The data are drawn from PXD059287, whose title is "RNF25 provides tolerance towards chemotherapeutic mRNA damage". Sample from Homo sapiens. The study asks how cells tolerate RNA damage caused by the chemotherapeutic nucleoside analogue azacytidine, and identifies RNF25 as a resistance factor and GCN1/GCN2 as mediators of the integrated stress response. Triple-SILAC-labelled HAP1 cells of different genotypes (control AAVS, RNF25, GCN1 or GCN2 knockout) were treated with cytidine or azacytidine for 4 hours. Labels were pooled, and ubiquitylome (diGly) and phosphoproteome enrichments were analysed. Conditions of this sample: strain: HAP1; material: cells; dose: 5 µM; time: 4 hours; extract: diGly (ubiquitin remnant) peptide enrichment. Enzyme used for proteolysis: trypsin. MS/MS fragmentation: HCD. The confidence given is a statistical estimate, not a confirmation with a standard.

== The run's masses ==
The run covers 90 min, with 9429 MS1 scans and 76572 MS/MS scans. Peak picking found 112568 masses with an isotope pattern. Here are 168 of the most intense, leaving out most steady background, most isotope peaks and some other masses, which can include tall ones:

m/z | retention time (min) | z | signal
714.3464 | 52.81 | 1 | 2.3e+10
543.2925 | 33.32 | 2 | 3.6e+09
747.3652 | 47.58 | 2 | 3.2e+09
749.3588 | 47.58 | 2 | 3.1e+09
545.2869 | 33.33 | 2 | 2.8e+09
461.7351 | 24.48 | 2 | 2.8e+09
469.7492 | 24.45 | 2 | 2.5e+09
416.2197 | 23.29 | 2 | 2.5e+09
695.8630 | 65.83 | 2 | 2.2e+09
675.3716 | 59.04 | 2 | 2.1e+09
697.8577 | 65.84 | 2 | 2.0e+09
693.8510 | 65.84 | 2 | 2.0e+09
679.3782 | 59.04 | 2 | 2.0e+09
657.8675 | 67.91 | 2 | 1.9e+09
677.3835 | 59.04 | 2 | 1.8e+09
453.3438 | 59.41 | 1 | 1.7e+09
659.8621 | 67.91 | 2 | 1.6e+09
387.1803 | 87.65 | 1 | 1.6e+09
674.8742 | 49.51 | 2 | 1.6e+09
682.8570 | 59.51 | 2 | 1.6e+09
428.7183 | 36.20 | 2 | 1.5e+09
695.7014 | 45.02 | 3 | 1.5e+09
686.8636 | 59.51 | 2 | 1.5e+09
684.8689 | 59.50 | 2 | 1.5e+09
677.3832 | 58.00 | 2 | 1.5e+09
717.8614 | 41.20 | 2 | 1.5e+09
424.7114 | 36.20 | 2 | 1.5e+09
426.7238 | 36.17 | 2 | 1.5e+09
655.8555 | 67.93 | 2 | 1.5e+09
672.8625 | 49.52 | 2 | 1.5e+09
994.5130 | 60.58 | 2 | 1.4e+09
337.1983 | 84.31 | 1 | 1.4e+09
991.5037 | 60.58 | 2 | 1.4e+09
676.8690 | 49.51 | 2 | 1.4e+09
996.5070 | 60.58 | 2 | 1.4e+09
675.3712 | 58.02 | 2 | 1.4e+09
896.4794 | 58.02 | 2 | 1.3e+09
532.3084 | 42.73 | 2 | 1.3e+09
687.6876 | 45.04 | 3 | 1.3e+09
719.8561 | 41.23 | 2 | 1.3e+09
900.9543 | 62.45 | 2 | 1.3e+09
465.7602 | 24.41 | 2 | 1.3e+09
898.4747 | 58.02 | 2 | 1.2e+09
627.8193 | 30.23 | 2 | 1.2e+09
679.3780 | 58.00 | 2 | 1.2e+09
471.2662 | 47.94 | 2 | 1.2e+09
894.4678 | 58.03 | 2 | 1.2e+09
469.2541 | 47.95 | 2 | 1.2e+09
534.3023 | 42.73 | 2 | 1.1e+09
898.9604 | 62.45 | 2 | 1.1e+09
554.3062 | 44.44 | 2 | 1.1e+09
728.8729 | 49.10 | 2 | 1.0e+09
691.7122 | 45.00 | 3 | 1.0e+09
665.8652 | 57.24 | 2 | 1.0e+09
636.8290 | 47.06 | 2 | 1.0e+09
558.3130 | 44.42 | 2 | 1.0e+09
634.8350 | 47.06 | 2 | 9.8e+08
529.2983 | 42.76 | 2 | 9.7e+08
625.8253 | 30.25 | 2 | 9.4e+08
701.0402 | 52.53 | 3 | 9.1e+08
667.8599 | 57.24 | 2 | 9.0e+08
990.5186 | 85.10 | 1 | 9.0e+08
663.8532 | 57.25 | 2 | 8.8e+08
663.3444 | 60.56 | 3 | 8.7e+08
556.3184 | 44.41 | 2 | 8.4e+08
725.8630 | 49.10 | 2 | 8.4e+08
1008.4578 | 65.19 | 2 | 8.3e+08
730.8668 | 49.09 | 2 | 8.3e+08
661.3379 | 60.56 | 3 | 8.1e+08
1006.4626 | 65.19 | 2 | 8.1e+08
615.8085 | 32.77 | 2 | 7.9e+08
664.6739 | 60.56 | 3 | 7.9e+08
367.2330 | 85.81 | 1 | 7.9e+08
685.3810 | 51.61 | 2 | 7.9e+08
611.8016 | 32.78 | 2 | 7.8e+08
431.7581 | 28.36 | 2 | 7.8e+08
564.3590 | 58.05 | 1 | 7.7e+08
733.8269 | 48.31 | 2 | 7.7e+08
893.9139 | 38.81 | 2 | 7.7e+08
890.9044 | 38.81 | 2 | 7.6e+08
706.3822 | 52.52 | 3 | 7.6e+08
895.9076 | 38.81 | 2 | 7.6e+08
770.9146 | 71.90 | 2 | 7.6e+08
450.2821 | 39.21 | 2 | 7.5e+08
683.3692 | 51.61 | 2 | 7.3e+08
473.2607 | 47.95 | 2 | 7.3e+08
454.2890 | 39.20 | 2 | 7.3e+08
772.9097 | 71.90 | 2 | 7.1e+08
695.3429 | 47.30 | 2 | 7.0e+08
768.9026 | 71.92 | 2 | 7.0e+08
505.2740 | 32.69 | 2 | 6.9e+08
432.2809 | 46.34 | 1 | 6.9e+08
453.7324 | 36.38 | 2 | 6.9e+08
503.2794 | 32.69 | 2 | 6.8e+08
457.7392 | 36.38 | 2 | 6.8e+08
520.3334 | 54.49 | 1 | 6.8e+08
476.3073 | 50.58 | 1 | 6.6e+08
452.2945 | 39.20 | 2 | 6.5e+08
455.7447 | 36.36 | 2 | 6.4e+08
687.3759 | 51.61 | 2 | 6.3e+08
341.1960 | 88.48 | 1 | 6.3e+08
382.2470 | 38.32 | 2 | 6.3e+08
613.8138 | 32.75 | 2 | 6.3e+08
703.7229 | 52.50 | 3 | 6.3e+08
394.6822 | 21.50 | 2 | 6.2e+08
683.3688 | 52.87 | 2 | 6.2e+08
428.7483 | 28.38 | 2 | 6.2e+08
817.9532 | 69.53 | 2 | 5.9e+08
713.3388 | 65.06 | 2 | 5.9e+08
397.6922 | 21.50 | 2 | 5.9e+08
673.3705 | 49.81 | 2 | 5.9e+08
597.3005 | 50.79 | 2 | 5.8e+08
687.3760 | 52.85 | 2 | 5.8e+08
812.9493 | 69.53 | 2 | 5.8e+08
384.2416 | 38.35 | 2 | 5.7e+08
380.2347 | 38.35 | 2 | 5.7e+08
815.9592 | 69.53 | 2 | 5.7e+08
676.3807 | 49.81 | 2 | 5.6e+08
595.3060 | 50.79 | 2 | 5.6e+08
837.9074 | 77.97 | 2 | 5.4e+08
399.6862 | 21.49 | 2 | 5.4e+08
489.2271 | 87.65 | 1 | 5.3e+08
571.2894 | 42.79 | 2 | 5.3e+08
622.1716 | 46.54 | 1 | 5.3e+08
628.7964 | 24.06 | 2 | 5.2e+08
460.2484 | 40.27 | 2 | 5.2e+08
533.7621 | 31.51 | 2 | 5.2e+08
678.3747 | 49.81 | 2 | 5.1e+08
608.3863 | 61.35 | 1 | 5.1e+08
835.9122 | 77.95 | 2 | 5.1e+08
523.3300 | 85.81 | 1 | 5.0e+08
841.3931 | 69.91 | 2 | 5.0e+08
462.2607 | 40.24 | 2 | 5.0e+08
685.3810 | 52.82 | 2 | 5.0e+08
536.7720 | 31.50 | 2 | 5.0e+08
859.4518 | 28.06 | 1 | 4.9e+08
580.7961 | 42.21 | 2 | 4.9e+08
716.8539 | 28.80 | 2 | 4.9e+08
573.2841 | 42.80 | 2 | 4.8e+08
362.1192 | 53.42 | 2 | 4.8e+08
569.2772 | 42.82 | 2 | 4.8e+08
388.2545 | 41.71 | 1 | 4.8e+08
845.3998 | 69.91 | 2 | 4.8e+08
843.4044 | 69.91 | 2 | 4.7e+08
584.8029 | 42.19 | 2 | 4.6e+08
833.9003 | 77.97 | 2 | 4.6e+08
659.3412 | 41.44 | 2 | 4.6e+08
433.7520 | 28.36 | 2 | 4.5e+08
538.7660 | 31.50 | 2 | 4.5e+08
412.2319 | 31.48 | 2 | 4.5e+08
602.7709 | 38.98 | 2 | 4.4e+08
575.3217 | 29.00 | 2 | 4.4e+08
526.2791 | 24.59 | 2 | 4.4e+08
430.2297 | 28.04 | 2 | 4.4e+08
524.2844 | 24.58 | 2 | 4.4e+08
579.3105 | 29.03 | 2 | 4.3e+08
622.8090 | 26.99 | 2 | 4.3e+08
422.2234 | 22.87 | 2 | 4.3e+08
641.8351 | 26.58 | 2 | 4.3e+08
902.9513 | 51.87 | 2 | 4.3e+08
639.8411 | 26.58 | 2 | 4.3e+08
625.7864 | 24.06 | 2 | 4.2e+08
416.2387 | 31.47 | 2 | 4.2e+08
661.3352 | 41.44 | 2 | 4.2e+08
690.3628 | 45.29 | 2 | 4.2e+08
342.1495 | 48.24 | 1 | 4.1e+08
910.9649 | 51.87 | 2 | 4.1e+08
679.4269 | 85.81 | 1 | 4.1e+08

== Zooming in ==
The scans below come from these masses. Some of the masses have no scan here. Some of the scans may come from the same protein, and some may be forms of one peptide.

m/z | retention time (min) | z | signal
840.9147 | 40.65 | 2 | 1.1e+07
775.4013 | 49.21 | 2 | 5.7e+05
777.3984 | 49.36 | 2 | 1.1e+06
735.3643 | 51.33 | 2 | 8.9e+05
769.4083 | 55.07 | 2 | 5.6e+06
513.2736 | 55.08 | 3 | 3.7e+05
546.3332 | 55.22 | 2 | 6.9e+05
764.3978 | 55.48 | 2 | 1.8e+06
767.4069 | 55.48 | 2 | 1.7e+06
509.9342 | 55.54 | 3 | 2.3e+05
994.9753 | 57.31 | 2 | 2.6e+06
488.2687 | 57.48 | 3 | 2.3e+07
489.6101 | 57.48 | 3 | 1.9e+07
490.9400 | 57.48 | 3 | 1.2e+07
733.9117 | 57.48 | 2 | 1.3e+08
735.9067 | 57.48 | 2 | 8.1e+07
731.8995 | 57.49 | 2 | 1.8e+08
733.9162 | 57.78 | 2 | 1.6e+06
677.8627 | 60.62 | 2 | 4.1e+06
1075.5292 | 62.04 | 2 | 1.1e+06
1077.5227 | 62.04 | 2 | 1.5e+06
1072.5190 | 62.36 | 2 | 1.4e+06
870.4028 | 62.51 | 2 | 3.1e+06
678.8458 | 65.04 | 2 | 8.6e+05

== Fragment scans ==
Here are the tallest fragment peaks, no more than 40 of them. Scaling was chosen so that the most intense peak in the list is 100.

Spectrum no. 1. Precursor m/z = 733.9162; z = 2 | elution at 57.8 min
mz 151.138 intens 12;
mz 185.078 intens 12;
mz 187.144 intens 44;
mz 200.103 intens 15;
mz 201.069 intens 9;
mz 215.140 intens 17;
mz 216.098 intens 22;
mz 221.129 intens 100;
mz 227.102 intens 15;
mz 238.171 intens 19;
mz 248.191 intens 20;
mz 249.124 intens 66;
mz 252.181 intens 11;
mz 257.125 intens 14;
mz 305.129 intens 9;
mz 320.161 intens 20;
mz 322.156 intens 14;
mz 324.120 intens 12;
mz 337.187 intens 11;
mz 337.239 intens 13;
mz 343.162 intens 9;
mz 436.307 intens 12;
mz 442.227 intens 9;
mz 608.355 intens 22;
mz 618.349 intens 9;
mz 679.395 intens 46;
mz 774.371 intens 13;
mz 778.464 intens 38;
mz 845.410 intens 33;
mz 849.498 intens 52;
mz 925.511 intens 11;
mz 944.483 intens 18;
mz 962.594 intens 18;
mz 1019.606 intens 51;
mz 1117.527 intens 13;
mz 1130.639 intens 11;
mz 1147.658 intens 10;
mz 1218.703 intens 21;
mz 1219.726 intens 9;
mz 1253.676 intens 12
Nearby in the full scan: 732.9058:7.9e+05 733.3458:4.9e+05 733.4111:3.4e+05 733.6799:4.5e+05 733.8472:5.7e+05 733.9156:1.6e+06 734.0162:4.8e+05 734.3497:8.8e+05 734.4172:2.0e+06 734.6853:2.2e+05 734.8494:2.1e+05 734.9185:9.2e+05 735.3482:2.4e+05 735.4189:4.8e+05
Top hit: TFAQGLAVAGDVVSK[Label:2H(4)]
Assignment confidence: 0.99
From: Glypican-4 (GPC4, O75487)
Labelled peaks: 151.138 -> y1; 200.103 -> internal AQ; 221.129 -> a2; 238.171 -> y2; 249.124 -> b2; 257.125 -> internal AQG; 320.161 -> b3; 337.239 -> y3; 343.162 -> internal VAGD; 436.307 -> y4; 608.355 -> y6; 679.395 -> y7; 778.464 -> y8; 849.498 -> y9; 1019.606 -> y11; 1130.639 -> y12-NH3; 1147.658 -> y12; 1218.703 -> y13

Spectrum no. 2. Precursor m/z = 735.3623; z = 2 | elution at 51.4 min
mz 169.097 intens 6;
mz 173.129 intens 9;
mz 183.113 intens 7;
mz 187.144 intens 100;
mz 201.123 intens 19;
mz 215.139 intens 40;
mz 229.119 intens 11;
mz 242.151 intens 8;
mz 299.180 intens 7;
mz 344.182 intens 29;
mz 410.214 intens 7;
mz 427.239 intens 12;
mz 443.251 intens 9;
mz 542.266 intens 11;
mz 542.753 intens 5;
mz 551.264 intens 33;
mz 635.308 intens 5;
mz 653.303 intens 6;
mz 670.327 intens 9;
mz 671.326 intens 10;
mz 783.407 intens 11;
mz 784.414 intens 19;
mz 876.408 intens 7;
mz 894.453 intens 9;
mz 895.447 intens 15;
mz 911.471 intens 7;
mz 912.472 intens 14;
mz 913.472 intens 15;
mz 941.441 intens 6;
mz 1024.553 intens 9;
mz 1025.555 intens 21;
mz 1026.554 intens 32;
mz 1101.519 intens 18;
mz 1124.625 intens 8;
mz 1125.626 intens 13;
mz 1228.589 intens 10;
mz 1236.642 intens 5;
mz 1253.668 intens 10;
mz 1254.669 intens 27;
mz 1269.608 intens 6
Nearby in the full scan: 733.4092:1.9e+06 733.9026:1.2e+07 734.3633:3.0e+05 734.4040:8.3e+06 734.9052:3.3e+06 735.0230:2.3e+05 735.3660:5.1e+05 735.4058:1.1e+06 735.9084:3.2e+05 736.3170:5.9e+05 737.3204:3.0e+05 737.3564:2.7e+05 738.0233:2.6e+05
Top hit: SLPAPQDNDFLSR[Label:13C(6)15N(4)]
Assignment confidence: 0.35
Could also be: anything else, 0.65
From: Receptor-interacting serine/threonine-protein kinase 2 (RIPK2, O43353), if the peptide is right
Labelled peaks: 173.129 -> a2; 183.113 -> b2-H2O; 201.123 -> b2; 542.753 -> y9-NH3++; 551.264 -> y9++; 635.308 -> y11++; 876.408 -> y7; 1101.519 -> y9; 1269.608 -> y11

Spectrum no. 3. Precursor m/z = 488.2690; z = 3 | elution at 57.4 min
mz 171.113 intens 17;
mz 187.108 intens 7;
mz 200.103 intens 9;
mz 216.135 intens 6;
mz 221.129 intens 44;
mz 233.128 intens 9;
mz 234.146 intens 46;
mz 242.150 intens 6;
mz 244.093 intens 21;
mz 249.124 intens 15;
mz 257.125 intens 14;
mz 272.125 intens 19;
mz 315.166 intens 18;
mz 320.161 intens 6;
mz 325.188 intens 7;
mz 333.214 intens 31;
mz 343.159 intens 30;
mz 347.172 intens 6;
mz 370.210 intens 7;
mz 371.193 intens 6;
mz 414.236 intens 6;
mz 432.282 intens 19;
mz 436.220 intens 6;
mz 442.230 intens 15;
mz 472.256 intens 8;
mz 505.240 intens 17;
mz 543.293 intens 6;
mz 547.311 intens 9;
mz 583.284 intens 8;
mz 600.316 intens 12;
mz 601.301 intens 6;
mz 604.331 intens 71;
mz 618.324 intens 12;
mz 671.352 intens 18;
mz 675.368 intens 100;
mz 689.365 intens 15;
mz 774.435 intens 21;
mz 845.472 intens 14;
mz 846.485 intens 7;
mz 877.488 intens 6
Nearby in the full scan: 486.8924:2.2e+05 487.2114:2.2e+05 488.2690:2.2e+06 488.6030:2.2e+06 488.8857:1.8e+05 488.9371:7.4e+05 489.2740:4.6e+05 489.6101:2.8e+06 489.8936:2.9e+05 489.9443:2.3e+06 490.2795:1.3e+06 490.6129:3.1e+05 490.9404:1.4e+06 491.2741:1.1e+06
Compared with scan 1, this peptide measures about 4.03 Da lighter. Recurring here: scan 1's b2 and b3. Moved by the same mass: that scan's y3 to 333.214, y4 to 432.282, y6 to 604.331, y7 to 675.368, y8 to 774.435.
Top hit: TFAQGLAVAGDVVSK
Assignment confidence: 0.99
From: Glypican-4 (GPC4, O75487)
Labelled peaks: 171.113 -> internal GL; 187.108 -> internal VS; 200.103 -> internal AQ; 216.135 -> y2-H2O; 221.129 -> a2; 234.146 -> y2; 242.150 -> internal GLA; 244.093 -> internal AGD; 249.124 -> b2; 257.125 -> internal AQG; 272.125 -> internal GDV; 320.161 -> b3; 333.214 -> y3; 343.159 -> internal VAGD; 347.172 -> internal FAQ; 370.210 -> internal AQGL; 371.193 -> internal GDVV; 414.236 -> y9-H2O++; 432.282 -> y4; 505.240 -> b5; 547.311 -> y5; 600.316 -> b6-H2O; 601.301 -> b6-NH3; 604.331 -> y6; 618.324 -> b6; 671.352 -> b7-H2O; 675.368 -> y7; 689.365 -> b7; 774.435 -> y8; 845.472 -> y9

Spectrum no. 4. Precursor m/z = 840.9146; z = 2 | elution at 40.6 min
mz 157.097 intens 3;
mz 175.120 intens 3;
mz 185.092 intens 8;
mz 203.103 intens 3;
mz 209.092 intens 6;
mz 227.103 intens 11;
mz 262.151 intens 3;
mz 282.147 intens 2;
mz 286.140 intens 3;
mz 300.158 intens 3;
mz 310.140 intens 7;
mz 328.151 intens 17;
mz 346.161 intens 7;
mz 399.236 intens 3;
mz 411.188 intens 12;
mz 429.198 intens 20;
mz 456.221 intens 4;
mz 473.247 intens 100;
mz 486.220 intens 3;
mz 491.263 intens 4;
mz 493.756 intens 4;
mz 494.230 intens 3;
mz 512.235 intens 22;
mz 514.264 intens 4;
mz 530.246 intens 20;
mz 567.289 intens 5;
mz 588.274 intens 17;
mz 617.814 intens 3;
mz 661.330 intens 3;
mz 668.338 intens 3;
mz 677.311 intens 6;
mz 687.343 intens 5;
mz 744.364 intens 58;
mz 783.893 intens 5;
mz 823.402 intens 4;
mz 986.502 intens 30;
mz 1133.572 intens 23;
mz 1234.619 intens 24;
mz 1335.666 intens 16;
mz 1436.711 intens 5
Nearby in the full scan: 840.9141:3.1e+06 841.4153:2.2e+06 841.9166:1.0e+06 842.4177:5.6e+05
Top hit: [Acetyl]-TTTTTFK[GG]GVDPNSR
Assignment confidence: 0.99
From: Jupiter microtubule associated homolog 1 (JPT1, Q9UK76)
Labelled peaks: 157.097 -> internal GV; 175.120 -> y1; 185.092 -> internal TT-H2O; 203.103 -> internal TT; 227.103 -> b2-H2O; 262.151 -> y2; 328.151 -> b3-H2O; 346.161 -> b3; 399.236 -> internal K[GG]GV; 429.198 -> b4-H2O; 456.221 -> y4-NH3; 473.247 -> y4; 491.263 -> internal TFK[GG]; 493.756 -> y8++; 514.264 -> internal K[GG]GVD; 530.246 -> b5-H2O; 567.289 -> y9++; 588.274 -> y5; 617.814 -> y10++; 668.338 -> y11++; 677.311 -> b6-H2O; 687.343 -> y6; 744.364 -> y7; 986.502 -> y8; 1133.572 -> y9; 1234.619 -> y10; 1335.666 -> y11; 1436.711 -> y12

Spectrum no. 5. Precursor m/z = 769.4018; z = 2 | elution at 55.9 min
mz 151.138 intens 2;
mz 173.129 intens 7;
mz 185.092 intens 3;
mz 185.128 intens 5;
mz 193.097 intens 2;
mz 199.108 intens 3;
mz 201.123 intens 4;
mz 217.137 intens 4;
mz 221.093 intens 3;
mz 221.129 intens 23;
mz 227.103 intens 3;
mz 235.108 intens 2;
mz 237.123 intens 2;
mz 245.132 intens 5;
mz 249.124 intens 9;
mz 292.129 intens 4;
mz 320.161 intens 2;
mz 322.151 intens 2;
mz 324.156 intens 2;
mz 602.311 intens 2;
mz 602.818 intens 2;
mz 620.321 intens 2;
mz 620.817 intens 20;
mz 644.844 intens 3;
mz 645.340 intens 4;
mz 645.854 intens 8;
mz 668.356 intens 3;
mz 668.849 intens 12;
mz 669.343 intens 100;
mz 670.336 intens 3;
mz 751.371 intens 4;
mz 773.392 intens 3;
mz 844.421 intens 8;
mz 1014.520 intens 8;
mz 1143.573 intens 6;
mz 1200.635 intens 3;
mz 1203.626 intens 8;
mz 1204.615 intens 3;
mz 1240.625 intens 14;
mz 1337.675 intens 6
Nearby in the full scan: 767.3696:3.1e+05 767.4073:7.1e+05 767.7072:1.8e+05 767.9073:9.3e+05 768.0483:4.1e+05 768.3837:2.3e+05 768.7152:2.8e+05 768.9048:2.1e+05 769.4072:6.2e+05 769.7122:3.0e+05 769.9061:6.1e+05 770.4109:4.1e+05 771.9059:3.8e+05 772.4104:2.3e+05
Top hit: SIPPEGLAQSELMR[Label:13C(6)15N(4)]
Assignment confidence: 0.99
From: Phenylalanine--tRNA ligase alpha subunit (FARSA, Q9Y285)
Labelled peaks: 173.129 -> a2; 185.128 -> y1; 199.108 -> internal PE-CO; 201.123 -> b2; 217.137 -> internal LM-CO; 227.103 -> internal PE; 245.132 -> internal LM; 324.156 -> internal PPE; 620.817 -> y11++; 669.343 -> y12++; 773.392 -> y6; 844.421 -> y7; 1014.520 -> y9; 1143.573 -> y10; 1204.615 -> b12-H2O; 1240.625 -> y11; 1337.675 -> y12

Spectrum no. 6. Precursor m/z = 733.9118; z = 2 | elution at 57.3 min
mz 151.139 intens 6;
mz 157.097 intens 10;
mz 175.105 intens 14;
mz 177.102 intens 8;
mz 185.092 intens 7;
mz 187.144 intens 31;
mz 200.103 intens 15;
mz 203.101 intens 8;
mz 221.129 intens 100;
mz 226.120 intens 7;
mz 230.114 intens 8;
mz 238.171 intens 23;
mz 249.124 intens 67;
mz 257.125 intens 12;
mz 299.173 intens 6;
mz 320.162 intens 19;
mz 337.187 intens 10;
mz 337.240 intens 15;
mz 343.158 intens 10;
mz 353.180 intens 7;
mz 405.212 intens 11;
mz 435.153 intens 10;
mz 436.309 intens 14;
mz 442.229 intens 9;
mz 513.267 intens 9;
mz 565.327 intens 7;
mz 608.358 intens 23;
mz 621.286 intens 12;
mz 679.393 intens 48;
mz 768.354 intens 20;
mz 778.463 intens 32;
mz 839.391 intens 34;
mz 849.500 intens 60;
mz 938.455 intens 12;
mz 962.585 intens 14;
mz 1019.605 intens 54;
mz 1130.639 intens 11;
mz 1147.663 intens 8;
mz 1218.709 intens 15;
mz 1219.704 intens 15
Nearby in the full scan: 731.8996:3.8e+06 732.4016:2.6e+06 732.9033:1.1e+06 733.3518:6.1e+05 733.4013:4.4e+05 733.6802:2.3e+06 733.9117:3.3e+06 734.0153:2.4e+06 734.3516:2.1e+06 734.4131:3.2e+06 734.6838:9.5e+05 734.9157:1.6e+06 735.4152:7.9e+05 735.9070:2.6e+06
Same precursor as scan 1 and at about the same time. Recurring here: that scan's y4, y6, y7, y8, y9, y11, y12 and y13.
Top hit: TFAQGLAVAGDVVSK[Label:2H(4)]
Assignment confidence: 0.99
From: Glypican-4 (GPC4, O75487)
Labelled peaks: 151.139 -> y1; 200.103 -> internal AQ; 221.129 -> a2; 238.171 -> y2; 249.124 -> b2; 257.125 -> internal AQG; 299.173 -> internal QGL; 320.162 -> b3; 337.240 -> y3; 436.309 -> y4; 565.327 -> y12-H2O++; 608.358 -> y6; 679.393 -> y7; 778.463 -> y8; 849.500 -> y9; 962.585 -> y10; 1019.605 -> y11; 1130.639 -> y12-NH3; 1147.663 -> y12; 1218.709 -> y13; 1219.704 -> y13 isotope

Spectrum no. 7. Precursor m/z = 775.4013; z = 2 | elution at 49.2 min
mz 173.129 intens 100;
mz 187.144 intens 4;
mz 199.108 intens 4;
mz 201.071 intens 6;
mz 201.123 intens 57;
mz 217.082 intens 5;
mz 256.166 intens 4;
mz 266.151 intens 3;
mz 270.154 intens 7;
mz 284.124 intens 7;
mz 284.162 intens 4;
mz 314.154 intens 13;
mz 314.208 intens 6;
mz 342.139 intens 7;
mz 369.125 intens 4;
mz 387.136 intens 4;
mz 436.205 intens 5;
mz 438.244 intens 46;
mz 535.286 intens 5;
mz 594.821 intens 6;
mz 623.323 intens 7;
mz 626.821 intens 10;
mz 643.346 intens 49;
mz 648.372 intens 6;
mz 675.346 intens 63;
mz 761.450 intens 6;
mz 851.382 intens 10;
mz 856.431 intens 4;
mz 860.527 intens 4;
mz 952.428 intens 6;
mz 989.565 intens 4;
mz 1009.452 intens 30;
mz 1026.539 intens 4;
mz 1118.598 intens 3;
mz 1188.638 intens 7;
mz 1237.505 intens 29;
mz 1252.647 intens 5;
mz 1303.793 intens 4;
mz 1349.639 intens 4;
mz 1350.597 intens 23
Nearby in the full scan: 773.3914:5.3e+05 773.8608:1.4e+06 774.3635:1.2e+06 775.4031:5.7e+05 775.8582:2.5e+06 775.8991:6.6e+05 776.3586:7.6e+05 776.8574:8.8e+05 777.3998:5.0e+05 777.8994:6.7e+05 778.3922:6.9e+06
Top hit: unknown

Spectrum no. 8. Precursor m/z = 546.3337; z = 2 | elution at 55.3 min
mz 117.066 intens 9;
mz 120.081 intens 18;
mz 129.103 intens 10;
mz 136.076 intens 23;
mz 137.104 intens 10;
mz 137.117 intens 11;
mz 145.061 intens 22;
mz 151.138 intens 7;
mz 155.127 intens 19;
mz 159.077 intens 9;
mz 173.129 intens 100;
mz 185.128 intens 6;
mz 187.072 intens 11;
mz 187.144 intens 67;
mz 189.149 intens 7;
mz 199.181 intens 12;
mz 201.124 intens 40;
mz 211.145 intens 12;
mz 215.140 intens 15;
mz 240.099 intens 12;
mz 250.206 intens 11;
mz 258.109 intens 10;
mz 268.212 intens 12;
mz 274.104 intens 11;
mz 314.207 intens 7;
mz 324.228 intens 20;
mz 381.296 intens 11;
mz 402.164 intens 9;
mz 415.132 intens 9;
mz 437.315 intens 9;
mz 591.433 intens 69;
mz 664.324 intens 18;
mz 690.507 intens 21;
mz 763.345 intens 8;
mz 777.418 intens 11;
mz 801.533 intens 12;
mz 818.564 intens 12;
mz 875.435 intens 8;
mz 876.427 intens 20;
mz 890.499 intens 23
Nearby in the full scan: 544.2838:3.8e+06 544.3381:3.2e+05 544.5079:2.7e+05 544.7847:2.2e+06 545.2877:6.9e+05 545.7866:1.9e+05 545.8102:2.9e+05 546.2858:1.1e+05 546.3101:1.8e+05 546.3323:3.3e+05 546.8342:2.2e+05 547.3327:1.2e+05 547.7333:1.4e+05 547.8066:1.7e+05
Top hit: SGEQVPLLLK[Label:13C(6)15N(2)]
Assignment confidence: 0.99
From: Vacuolar protein sorting-associated protein 16 homolog (VPS16, Q9H269)
Labelled peaks: 117.066 -> a2; 137.117 -> y1-H2O; 145.061 -> b2; 155.127 -> y1; 268.212 -> y2; 274.104 -> b3; 324.228 -> internal PLL; 381.296 -> y3; 402.164 -> b4; 437.315 -> internal PLLL; 591.433 -> y5; 690.507 -> y6; 801.533 -> y7-NH3; 818.564 -> y7

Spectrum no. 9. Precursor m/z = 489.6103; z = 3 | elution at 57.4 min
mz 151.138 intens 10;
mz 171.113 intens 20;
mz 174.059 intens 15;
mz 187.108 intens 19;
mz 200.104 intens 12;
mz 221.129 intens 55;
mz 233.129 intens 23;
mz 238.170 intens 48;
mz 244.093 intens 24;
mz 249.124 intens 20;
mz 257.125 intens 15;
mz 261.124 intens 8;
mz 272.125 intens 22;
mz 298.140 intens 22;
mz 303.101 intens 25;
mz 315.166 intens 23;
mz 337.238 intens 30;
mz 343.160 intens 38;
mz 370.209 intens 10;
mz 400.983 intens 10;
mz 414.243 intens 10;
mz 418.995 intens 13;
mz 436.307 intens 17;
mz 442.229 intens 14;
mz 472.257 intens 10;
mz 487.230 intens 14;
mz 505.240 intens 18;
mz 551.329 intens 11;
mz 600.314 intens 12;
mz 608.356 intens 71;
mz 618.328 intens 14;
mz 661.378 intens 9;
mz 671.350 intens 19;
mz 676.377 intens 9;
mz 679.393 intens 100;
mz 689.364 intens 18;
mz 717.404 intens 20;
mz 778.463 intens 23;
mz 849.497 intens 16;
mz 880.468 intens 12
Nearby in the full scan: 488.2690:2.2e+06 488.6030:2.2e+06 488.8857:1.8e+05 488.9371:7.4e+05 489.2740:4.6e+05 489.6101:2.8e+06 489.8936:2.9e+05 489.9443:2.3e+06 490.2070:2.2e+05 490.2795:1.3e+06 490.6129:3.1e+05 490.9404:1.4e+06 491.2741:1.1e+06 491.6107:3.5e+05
The same neutral mass as scan 6, in a different charge state and at about the same time. Shared peaks include scan 6's y1, y2, y3, y4, y6, y7, y8 and y9.
Top hit: TFAQGLAVAGDVVSK[Label:2H(4)]
Assignment confidence: 0.99
From: Glypican-4 (GPC4, O75487)
Labelled peaks: 151.138 -> y1; 171.113 -> internal GL; 187.108 -> internal VS; 200.104 -> internal AQ; 221.129 -> a2; 238.170 -> y2; 244.093 -> internal AGD; 249.124 -> b2; 257.125 -> internal AQG; 272.125 -> internal GDV; 337.238 -> y3; 343.160 -> internal VAGD; 370.209 -> internal AQGL; 436.307 -> y4; 487.230 -> b5-H2O; 505.240 -> b5; 551.329 -> y5; 600.314 -> b6-H2O; 608.356 -> y6; 618.328 -> b6; 661.378 -> y7-H2O; 671.350 -> b7-H2O; 679.393 -> y7; 689.364 -> b7; 778.463 -> y8; 849.497 -> y9

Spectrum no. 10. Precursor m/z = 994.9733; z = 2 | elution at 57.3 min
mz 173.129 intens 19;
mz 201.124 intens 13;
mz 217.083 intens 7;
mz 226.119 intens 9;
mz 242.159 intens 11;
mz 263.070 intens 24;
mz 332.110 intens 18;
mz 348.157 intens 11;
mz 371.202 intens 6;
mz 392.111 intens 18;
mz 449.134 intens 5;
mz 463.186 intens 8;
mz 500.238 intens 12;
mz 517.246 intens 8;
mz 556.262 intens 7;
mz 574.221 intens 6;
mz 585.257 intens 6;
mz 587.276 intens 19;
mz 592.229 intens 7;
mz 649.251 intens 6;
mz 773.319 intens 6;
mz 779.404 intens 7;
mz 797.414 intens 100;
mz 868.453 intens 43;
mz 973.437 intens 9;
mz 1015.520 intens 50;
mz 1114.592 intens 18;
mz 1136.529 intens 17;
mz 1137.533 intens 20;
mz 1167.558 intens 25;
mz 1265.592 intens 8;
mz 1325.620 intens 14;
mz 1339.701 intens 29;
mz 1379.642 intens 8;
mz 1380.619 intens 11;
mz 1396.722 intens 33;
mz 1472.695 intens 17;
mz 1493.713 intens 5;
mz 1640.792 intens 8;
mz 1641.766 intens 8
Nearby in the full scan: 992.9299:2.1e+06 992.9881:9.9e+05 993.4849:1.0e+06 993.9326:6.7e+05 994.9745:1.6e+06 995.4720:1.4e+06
Top hit: MASNIFGTPEENQASWAK[Label:13C(6)15N(2)]
Assignment confidence: 0.60
Could also be: anything else, 0.40
From: Jupiter microtubule associated homolog 1 (JPT1, Q9UK76), if the peptide is right
Labelled peaks: 517.246 -> b5; 1167.558 -> y10; 1325.620 -> y12; 1472.695 -> y13

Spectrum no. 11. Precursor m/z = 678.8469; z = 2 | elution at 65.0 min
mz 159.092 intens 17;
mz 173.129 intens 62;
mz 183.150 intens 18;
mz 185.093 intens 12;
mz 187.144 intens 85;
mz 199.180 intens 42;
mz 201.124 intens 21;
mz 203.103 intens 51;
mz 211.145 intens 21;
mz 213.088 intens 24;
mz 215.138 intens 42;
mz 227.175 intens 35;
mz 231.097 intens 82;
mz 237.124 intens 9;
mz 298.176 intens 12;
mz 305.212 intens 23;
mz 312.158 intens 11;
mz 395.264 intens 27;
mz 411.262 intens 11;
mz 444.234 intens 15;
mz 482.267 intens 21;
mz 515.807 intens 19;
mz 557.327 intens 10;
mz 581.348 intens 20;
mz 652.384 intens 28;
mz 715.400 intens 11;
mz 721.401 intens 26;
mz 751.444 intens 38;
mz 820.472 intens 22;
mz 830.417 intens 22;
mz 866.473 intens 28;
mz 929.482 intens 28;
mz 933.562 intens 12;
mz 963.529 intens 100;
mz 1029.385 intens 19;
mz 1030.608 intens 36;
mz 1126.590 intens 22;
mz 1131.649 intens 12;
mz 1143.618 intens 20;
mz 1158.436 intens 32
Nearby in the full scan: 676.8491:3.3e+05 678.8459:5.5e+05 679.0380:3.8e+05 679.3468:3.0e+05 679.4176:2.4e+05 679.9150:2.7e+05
Top hit: TEYPDVAWPLR[Label:13C(6)15N(4)]
Assignment confidence: 0.99
From: Receptor-interacting serine/threonine-protein kinase 2 (RIPK2, O43353)
Labelled peaks: 159.092 -> immonium W; 183.150 -> internal PL-CO; 203.103 -> a2; 211.145 -> internal PL; 213.088 -> b2-H2O; 231.097 -> b2; 312.158 -> internal PDV; 395.264 -> y3; 482.267 -> y8++; 581.348 -> y4; 652.384 -> y5; 751.444 -> y6; 866.473 -> y7; 963.529 -> y8; 1126.590 -> y9

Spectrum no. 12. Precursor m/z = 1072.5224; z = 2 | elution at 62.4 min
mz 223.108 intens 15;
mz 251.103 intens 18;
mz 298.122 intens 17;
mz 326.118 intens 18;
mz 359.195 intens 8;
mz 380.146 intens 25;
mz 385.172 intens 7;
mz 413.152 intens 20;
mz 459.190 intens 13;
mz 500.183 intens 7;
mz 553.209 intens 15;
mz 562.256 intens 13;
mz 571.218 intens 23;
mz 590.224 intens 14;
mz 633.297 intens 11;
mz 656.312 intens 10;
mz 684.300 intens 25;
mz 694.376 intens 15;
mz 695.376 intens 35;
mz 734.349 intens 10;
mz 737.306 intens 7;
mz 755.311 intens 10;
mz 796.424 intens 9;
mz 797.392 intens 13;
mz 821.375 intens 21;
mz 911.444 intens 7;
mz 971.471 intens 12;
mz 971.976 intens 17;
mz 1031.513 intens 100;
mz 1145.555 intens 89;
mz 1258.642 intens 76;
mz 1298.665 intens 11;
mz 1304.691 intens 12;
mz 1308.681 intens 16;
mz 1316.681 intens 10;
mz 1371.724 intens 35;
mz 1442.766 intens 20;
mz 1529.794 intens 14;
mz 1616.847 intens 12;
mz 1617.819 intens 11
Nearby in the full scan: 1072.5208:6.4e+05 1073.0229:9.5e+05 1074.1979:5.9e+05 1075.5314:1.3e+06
Top hit: TTPC[+125.0477]SSAIINPLSTAGNSER
Assignment confidence: 0.90
From: Receptor-interacting serine/threonine-protein kinase 2 (RIPK2, O43353)
Labelled peaks: 298.122 -> internal PC[+125.0477]-CO; 326.118 -> internal PC[+125.0477]; 359.195 -> internal SSAI; 413.152 -> internal PC[+125.0477]S; 500.183 -> internal PC[+125.0477]SS; 562.256 -> y5; 571.218 -> internal PC[+125.0477]SSA; 633.297 -> y6; 684.300 -> internal PC[+125.0477]SSAI; 734.349 -> y7; 755.311 -> b7-H2O; 821.375 -> y8; 971.471 -> y18++; 971.976 -> y18++ isotope; 1031.513 -> y10; 1145.555 -> y11; 1258.642 -> y12; 1371.724 -> y13; 1442.766 -> y14; 1529.794 -> y15

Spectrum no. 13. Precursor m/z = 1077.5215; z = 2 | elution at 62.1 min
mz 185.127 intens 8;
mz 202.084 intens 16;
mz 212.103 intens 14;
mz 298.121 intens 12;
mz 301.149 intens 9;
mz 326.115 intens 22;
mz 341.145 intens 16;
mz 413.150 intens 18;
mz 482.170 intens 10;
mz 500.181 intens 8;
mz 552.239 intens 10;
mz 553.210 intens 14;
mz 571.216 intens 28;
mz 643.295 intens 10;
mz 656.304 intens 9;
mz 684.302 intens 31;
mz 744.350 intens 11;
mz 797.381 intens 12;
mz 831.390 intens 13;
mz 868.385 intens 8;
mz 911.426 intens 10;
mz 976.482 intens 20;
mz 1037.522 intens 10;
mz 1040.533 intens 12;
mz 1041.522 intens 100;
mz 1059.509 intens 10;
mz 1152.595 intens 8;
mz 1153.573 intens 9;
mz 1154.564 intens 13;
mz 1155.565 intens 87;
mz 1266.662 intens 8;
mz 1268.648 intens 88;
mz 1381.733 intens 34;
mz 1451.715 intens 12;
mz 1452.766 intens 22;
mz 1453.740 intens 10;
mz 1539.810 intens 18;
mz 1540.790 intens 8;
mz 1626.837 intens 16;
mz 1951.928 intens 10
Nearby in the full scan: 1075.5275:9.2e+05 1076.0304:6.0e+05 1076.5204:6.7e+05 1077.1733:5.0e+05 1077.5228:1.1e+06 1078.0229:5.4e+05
Compared with scan 12, this peptide measures about 10.00 Da heavier. Shifted by that mass: that scan's y6 to 643.295, y7 to 744.350, y8 to 831.390, y10 to 1041.522, y11 to 1155.565.
Top hit: TTPC[+125.0477]SSAIINPLSTAGNSER[+10.0083]
Assignment confidence: 0.90
From: Receptor-interacting serine/threonine-protein kinase 2 (RIPK2, O43353)
Labelled peaks: 185.127 -> y1; 202.084 -> internal NS; 212.103 -> internal NP; 298.121 -> internal PC[+125.0477]-CO; 326.115 -> internal PC[+125.0477]; 413.150 -> internal PC[+125.0477]S; 500.181 -> internal PC[+125.0477]SS; 571.216 -> internal PC[+125.0477]SSA; 643.295 -> y6; 684.302 -> internal PC[+125.0477]SSAI; 744.350 -> y7; 831.390 -> y8; 868.385 -> b8-H2O; 976.482 -> y18++; 1041.522 -> y10; 1155.565 -> y11; 1268.648 -> y12; 1381.733 -> y13; 1452.766 -> y14; 1539.810 -> y15; 1626.837 -> y16; 1951.928 -> y18

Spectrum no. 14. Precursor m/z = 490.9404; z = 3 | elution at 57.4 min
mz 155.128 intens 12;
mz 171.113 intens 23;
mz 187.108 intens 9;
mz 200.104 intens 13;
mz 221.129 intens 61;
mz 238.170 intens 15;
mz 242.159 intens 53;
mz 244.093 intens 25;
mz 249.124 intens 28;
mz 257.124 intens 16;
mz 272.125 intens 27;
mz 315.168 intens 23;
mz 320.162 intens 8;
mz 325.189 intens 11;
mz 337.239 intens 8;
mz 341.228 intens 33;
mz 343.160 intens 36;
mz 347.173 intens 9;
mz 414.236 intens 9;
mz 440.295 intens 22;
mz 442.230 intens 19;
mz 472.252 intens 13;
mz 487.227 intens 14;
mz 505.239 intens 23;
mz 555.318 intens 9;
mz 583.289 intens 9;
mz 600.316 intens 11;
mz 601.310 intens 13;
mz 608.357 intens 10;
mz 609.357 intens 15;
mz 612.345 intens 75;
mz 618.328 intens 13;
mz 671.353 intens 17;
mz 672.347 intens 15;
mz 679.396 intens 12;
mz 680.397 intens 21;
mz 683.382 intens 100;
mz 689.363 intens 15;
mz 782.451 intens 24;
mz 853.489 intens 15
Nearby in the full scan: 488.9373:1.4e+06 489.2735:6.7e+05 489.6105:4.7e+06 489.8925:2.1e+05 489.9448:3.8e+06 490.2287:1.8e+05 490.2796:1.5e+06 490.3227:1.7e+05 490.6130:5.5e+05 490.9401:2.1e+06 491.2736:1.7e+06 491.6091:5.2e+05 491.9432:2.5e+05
Against scan 3, this peptide measures about 8.01 Da heavier. Recurring here: that scan's b2, b3, b5, b6 and b7. Shifted by that mass: scan 3's y2 to 242.159, y3 to 341.228, y4 to 440.295, y5 to 555.318, y6 to 612.345.
Top hit: TFAQGLAVAGDVVSK[Label:13C(6)15N(2)]
Assignment confidence: 0.99
From: Glypican-4 (GPC4, O75487)
Labelled peaks: 155.128 -> y1; 171.113 -> internal GL; 187.108 -> internal VS; 200.104 -> internal AQ; 221.129 -> a2; 242.159 -> y2; 244.093 -> internal AGD; 249.124 -> b2; 257.124 -> internal AQG; 272.125 -> internal GDV; 320.162 -> b3; 341.228 -> y3; 343.160 -> internal VAGD; 347.173 -> internal FAQ; 440.295 -> y4; 487.227 -> b5-H2O; 505.239 -> b5; 555.318 -> y5; 600.316 -> b6-H2O; 612.345 -> y6; 618.328 -> b6; 671.353 -> b7-H2O; 683.382 -> y7; 689.363 -> b7; 782.451 -> y8; 853.489 -> y9

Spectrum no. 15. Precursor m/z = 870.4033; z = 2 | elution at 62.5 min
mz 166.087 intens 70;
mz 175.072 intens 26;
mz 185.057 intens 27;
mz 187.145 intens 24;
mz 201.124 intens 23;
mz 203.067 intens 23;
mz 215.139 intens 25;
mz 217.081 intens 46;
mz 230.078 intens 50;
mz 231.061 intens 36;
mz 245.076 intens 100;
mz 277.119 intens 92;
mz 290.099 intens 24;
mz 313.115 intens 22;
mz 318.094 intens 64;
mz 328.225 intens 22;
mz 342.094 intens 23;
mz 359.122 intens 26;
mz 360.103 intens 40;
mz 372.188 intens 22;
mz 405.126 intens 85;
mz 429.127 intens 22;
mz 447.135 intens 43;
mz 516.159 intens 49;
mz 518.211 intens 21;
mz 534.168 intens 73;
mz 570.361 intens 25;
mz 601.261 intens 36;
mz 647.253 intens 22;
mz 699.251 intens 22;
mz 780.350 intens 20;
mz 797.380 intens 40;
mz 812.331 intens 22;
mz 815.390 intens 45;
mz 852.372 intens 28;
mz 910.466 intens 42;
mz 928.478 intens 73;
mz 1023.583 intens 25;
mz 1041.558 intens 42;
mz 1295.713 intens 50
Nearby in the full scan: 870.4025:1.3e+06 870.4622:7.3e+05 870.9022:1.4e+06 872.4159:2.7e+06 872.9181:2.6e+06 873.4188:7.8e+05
Top hit: DNEK[GG]TLLLSSDDEF
Assignment confidence: 0.99
From: Transmembrane protein 184B (TMEM184B, Q9Y519)
Labelled peaks: 166.087 -> y1; 230.078 -> b2; 277.119 -> y2-H2O; 290.099 -> internal SSD; 318.094 -> internal SDD; 328.225 -> internal TLL; 342.094 -> b3-NH3; 359.122 -> b3; 360.103 -> internal DDE; 405.126 -> internal SSDD; 447.135 -> internal SDDE; 570.361 -> internal K[GG]TLL; 601.261 -> b4; 699.251 -> y6; 797.380 -> b6-H2O; 812.331 -> y7; 815.390 -> b6; 910.466 -> b7-H2O; 928.478 -> b7; 1041.558 -> b8

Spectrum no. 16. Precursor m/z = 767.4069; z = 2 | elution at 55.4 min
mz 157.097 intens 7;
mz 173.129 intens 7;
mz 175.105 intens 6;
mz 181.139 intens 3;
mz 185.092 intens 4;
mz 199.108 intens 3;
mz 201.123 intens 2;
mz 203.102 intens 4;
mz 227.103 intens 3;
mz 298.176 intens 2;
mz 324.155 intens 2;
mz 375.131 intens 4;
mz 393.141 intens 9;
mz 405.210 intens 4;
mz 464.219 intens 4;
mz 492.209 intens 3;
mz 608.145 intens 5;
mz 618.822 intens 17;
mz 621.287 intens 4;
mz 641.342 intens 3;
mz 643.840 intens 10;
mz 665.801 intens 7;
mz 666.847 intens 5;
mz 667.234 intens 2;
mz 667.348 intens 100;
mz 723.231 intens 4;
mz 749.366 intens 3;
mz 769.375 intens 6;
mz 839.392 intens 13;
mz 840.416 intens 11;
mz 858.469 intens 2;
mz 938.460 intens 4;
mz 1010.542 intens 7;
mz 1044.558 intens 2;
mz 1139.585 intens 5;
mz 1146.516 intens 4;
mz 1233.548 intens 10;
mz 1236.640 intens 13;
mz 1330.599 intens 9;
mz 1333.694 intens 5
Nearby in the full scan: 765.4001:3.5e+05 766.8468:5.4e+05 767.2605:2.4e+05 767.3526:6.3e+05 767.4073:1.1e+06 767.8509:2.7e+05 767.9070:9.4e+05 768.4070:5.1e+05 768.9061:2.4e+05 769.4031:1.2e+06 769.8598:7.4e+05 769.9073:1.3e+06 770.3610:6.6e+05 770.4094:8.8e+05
Compared with scan 5, the neutral mass is about 3.99 Da lighter. The peaks in common include that scan's b2. Moved by the same mass, divided by the ion's charge: scan 5's y1 to 181.139, y9 to 1010.542, y10 to 1139.585, y11 to 1236.640, y11++ to 618.822.
Top hit: SIPPEGLAQSELMR[Label:13C(6)]
Assignment confidence: 0.90
From: Phenylalanine--tRNA ligase alpha subunit (FARSA, Q9Y285)
Labelled peaks: 173.129 -> a2; 181.139 -> y1; 199.108 -> internal PE-CO; 201.123 -> b2; 227.103 -> internal PE; 298.176 -> b3; 324.155 -> internal PPE; 618.822 -> y11++; 641.342 -> y5; 667.348 -> y12++; 1010.542 -> y9; 1139.585 -> y10; 1236.640 -> y11; 1333.694 -> y12

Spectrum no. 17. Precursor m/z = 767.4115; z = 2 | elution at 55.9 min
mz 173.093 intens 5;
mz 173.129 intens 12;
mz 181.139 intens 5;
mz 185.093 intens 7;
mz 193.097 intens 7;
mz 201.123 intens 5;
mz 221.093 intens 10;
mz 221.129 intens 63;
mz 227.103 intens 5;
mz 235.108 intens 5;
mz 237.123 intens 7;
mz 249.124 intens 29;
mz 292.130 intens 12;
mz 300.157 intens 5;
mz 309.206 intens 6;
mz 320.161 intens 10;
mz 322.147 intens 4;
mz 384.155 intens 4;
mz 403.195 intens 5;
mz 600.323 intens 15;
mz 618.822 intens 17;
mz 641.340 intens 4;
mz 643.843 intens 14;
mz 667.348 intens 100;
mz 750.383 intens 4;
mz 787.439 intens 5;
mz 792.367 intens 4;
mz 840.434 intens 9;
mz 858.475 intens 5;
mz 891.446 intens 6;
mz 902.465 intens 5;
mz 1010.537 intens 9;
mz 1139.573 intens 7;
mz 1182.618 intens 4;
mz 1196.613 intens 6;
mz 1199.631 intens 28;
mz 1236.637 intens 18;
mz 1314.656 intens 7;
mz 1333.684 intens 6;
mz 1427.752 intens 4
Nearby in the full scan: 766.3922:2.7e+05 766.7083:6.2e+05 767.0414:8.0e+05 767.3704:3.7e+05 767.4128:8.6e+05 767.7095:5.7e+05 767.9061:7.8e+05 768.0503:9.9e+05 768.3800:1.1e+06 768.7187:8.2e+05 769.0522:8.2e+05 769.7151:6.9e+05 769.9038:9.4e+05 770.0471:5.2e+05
The same precursor as scan 16. The peaks in common include scan 16's y1, y5, y9, y10, y11, y11++, y12 and y12++.
Top hit: SIPPEGLAQSELMR[Label:13C(6)]
Assignment confidence: 0.99
From: Phenylalanine--tRNA ligase alpha subunit (FARSA, Q9Y285)
Labelled peaks: 173.129 -> a2; 181.139 -> y1; 201.123 -> b2; 300.157 -> internal EGL; 618.822 -> y11++; 641.340 -> y5; 667.348 -> y12++; 840.434 -> y7; 1010.537 -> y9; 1139.573 -> y10; 1236.637 -> y11; 1333.684 -> y12

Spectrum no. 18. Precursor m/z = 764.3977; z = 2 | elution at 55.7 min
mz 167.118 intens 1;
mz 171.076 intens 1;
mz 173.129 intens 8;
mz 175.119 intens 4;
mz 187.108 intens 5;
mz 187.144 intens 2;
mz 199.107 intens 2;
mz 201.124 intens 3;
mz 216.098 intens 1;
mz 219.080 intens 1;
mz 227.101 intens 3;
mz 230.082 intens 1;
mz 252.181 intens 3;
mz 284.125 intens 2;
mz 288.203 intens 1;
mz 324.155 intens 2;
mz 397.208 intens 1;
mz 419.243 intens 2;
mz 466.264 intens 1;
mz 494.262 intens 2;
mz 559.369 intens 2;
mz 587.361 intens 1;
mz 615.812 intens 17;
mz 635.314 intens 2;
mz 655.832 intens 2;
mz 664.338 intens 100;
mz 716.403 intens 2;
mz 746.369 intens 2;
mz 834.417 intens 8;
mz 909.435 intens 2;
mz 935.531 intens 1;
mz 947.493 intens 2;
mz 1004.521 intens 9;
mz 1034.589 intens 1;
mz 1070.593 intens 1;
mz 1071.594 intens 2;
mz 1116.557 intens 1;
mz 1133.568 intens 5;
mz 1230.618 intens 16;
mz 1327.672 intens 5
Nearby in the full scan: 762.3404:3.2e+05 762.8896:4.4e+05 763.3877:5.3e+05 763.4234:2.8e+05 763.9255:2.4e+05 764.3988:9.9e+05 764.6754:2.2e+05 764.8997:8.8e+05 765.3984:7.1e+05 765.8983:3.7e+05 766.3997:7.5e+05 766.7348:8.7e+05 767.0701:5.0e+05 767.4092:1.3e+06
Against scan 16, the neutral mass is about 6.02 Da lighter. Recurring here: that scan's b2. Shifted by that mass: that scan's y1 to 175.119, y5 to 635.314, y9 to 1004.521, y10 to 1133.568, y11 to 1230.618.
Top hit: SIPPEGLAQSELMR
Assignment confidence: 0.99
From: Phenylalanine--tRNA ligase alpha subunit (FARSA, Q9Y285)
Labelled peaks: 173.129 -> a2; 175.119 -> y1; 199.107 -> internal PE-CO; 201.124 -> b2; 216.098 -> internal QS; 227.101 -> internal PE; 284.125 -> internal PEG; 324.155 -> internal PPE; 397.208 -> internal PEGL; 419.243 -> y3; 494.262 -> internal PPEGL; 615.812 -> y11++; 635.314 -> y5; 655.832 -> y12-NH3++; 664.338 -> y12++; 834.417 -> y7; 947.493 -> y8; 1004.521 -> y9; 1133.568 -> y10; 1230.618 -> y11; 1327.672 -> y12

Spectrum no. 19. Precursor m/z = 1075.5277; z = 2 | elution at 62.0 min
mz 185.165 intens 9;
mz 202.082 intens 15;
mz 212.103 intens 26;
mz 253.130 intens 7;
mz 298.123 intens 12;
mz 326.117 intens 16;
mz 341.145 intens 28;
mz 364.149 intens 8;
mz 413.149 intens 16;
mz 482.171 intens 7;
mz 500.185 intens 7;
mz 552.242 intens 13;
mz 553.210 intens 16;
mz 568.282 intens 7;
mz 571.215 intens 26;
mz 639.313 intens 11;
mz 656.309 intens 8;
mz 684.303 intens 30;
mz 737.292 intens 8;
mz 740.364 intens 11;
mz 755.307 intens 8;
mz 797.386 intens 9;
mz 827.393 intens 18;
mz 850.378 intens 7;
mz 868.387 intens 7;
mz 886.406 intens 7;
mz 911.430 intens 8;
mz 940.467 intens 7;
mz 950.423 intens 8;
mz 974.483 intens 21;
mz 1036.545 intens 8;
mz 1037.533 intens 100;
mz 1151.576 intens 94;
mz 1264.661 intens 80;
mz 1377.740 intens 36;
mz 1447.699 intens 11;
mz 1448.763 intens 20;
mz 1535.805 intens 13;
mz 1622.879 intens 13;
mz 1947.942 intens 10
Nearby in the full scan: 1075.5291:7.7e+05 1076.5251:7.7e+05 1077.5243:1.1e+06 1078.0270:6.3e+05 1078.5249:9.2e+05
Relative to scan 12, this peptide measures about 6.01 Da heavier. Shifted by that mass: scan 12's y6 to 639.313, y7 to 740.364, y8 to 827.393, y10 to 1037.533, y11 to 1151.576.
Top hit: TTPC[+125.0477]SSAIINPLSTAGNSER[+6.0201]
Assignment confidence: 0.90
From: Receptor-interacting serine/threonine-protein kinase 2 (RIPK2, O43353)
Labelled peaks: 202.082 -> internal NS; 212.103 -> internal NP; 298.123 -> internal PC[+125.0477]-CO; 326.117 -> internal PC[+125.0477]; 413.149 -> internal PC[+125.0477]S; 568.282 -> y5; 571.215 -> internal PC[+125.0477]SSA; 639.313 -> y6; 684.303 -> internal PC[+125.0477]SSAI; 740.364 -> y7; 755.307 -> b7-H2O; 827.393 -> y8; 868.387 -> b8-H2O; 886.406 -> b8; 940.467 -> y9; 974.483 -> y18++; 1037.533 -> y10; 1151.576 -> y11; 1264.661 -> y12; 1377.740 -> y13; 1448.763 -> y14; 1535.805 -> y15; 1947.942 -> y18

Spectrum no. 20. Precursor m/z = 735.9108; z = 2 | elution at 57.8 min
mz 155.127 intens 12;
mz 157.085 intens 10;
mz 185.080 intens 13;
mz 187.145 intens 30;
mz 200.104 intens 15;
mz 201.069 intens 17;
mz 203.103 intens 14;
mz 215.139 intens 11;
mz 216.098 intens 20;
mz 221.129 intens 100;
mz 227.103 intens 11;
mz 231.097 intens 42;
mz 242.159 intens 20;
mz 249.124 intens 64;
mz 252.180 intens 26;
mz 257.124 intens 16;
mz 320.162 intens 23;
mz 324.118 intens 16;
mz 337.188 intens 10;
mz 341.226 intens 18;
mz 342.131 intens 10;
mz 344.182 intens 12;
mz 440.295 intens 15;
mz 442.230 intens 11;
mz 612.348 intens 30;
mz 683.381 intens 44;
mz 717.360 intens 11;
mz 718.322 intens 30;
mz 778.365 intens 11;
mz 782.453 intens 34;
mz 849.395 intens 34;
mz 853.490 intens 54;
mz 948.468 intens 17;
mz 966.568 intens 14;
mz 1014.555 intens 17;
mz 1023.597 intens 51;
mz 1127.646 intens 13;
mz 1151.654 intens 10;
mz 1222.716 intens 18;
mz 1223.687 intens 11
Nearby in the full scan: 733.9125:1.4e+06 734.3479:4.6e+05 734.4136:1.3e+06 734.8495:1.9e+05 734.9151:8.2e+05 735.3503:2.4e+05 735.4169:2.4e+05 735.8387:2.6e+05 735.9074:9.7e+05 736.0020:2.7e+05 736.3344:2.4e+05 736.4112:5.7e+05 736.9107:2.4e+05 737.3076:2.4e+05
Same neutral mass as scan 14, at another charge and at about the same time. The peaks in common include scan 14's y1, y2, y3, y4, y6, y7, y8 and y9.
Top hit: TFAQGLAVAGDVVSK[Label:13C(6)15N(2)]
Assignment confidence: 0.99
From: Glypican-4 (GPC4, O75487)
Labelled peaks: 155.127 -> y1; 200.104 -> internal AQ; 221.129 -> a2; 242.159 -> y2; 249.124 -> b2; 257.124 -> internal AQG; 320.162 -> b3; 341.226 -> y3; 440.295 -> y4; 612.348 -> y6; 683.381 -> y7; 782.453 -> y8; 853.490 -> y9; 966.568 -> y10; 1023.597 -> y11; 1151.654 -> y12

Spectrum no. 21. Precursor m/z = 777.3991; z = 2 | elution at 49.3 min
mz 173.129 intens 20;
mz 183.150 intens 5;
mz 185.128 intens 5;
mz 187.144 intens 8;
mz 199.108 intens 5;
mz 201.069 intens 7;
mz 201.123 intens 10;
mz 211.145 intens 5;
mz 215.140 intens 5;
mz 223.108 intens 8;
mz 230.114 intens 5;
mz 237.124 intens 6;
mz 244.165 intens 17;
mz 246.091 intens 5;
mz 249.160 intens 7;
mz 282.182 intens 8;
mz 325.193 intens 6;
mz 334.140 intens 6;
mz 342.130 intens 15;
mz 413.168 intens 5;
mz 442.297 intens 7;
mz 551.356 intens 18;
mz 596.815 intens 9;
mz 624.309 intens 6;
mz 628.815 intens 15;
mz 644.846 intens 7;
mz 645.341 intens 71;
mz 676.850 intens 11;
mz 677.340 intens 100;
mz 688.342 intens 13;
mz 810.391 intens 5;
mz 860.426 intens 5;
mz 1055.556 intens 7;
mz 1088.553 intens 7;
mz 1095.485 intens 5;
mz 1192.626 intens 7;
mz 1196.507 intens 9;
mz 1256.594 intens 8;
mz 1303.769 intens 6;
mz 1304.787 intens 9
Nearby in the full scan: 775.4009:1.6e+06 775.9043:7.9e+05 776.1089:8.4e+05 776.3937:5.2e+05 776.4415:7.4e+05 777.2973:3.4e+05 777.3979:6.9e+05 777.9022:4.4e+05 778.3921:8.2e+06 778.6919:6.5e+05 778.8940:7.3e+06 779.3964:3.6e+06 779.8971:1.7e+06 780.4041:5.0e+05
Top hit: SIPPEGLAQSELM[Oxidation]R[Label:13C(6)15N(4)]
Assignment confidence: 0.45
Could also be: anything else, 0.55
From: Phenylalanine--tRNA ligase alpha subunit (FARSA, Q9Y285), if the peptide is right
Labelled peaks: 173.129 -> a2; 185.128 -> y1; 201.123 -> b2; 596.815 -> y11-CH4SO++; 628.815 -> y11++; 645.341 -> y12-CH4SO++; 677.340 -> y12++; 860.426 -> y7; 1192.626 -> y11-CH4SO

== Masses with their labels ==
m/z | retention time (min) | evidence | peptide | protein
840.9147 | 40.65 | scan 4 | [Acetyl]-TTTTTFK[GG]GVDPNSR | JPT1
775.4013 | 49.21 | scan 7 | unknown | -
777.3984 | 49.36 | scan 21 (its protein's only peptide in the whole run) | SIPPEGLAQSELM[Oxidation]R[Label:13C(6)15N(4)] (only a guess) | FARSA, if the peptide is right (rests on one peptide)
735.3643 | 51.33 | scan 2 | SLPAPQDNDFLSR[Label:13C(6)15N(4)] (only a guess) | RIPK2, if the peptide is right
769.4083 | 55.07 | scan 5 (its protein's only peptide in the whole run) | SIPPEGLAQSELMR[Label:13C(6)15N(4)] | FARSA (rests on one peptide)
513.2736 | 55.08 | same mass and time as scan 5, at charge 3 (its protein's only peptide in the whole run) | SIPPEGLAQSELMR[Label:13C(6)15N(4)] | FARSA (rests on one peptide)
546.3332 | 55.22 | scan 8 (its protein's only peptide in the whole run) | SGEQVPLLLK[Label:13C(6)15N(2)] | VPS16 (rests on one peptide)
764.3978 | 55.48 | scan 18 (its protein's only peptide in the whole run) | SIPPEGLAQSELMR | FARSA (rests on one peptide)
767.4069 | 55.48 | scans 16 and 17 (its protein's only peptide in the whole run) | SIPPEGLAQSELMR[Label:13C(6)] | FARSA (rests on one peptide)
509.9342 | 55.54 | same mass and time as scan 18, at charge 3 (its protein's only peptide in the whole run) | SIPPEGLAQSELMR | FARSA (rests on one peptide)
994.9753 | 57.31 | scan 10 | MASNIFGTPEENQASWAK[Label:13C(6)15N(2)] (uncertain) | JPT1, if the peptide is right
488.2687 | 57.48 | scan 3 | TFAQGLAVAGDVVSK | GPC4
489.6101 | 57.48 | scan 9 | TFAQGLAVAGDVVSK[Label:2H(4)] | GPC4
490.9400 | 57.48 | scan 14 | TFAQGLAVAGDVVSK[Label:13C(6)15N(2)] | GPC4
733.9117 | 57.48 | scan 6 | TFAQGLAVAGDVVSK[Label:2H(4)] | GPC4
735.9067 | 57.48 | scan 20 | TFAQGLAVAGDVVSK[Label:13C(6)15N(2)] | GPC4
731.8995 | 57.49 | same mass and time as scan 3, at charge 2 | TFAQGLAVAGDVVSK | GPC4
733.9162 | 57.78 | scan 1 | TFAQGLAVAGDVVSK[Label:2H(4)] | GPC4
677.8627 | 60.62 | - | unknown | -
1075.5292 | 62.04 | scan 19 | TTPC[+125.0477]SSAIINPLSTAGNSER[+6.0201] | RIPK2
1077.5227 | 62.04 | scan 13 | TTPC[+125.0477]SSAIINPLSTAGNSER[+10.0083] | RIPK2
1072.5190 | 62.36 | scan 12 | TTPC[+125.0477]SSAIINPLSTAGNSER | RIPK2
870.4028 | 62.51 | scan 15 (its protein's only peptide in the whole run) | DNEK[GG]TLLLSSDDEF | TMEM184B (rests on one peptide)
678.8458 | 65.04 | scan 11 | TEYPDVAWPLR[Label:13C(6)15N(4)] | RIPK2

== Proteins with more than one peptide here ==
- Scans 11, 12, 13 and 19: 2 peptides of Receptor-interacting serine/threonine-protein kinase 2 (RIPK2, O43353). These scans cover residues 111-121 and 411-430 of its 540 residues. Scan 2 may belong here too.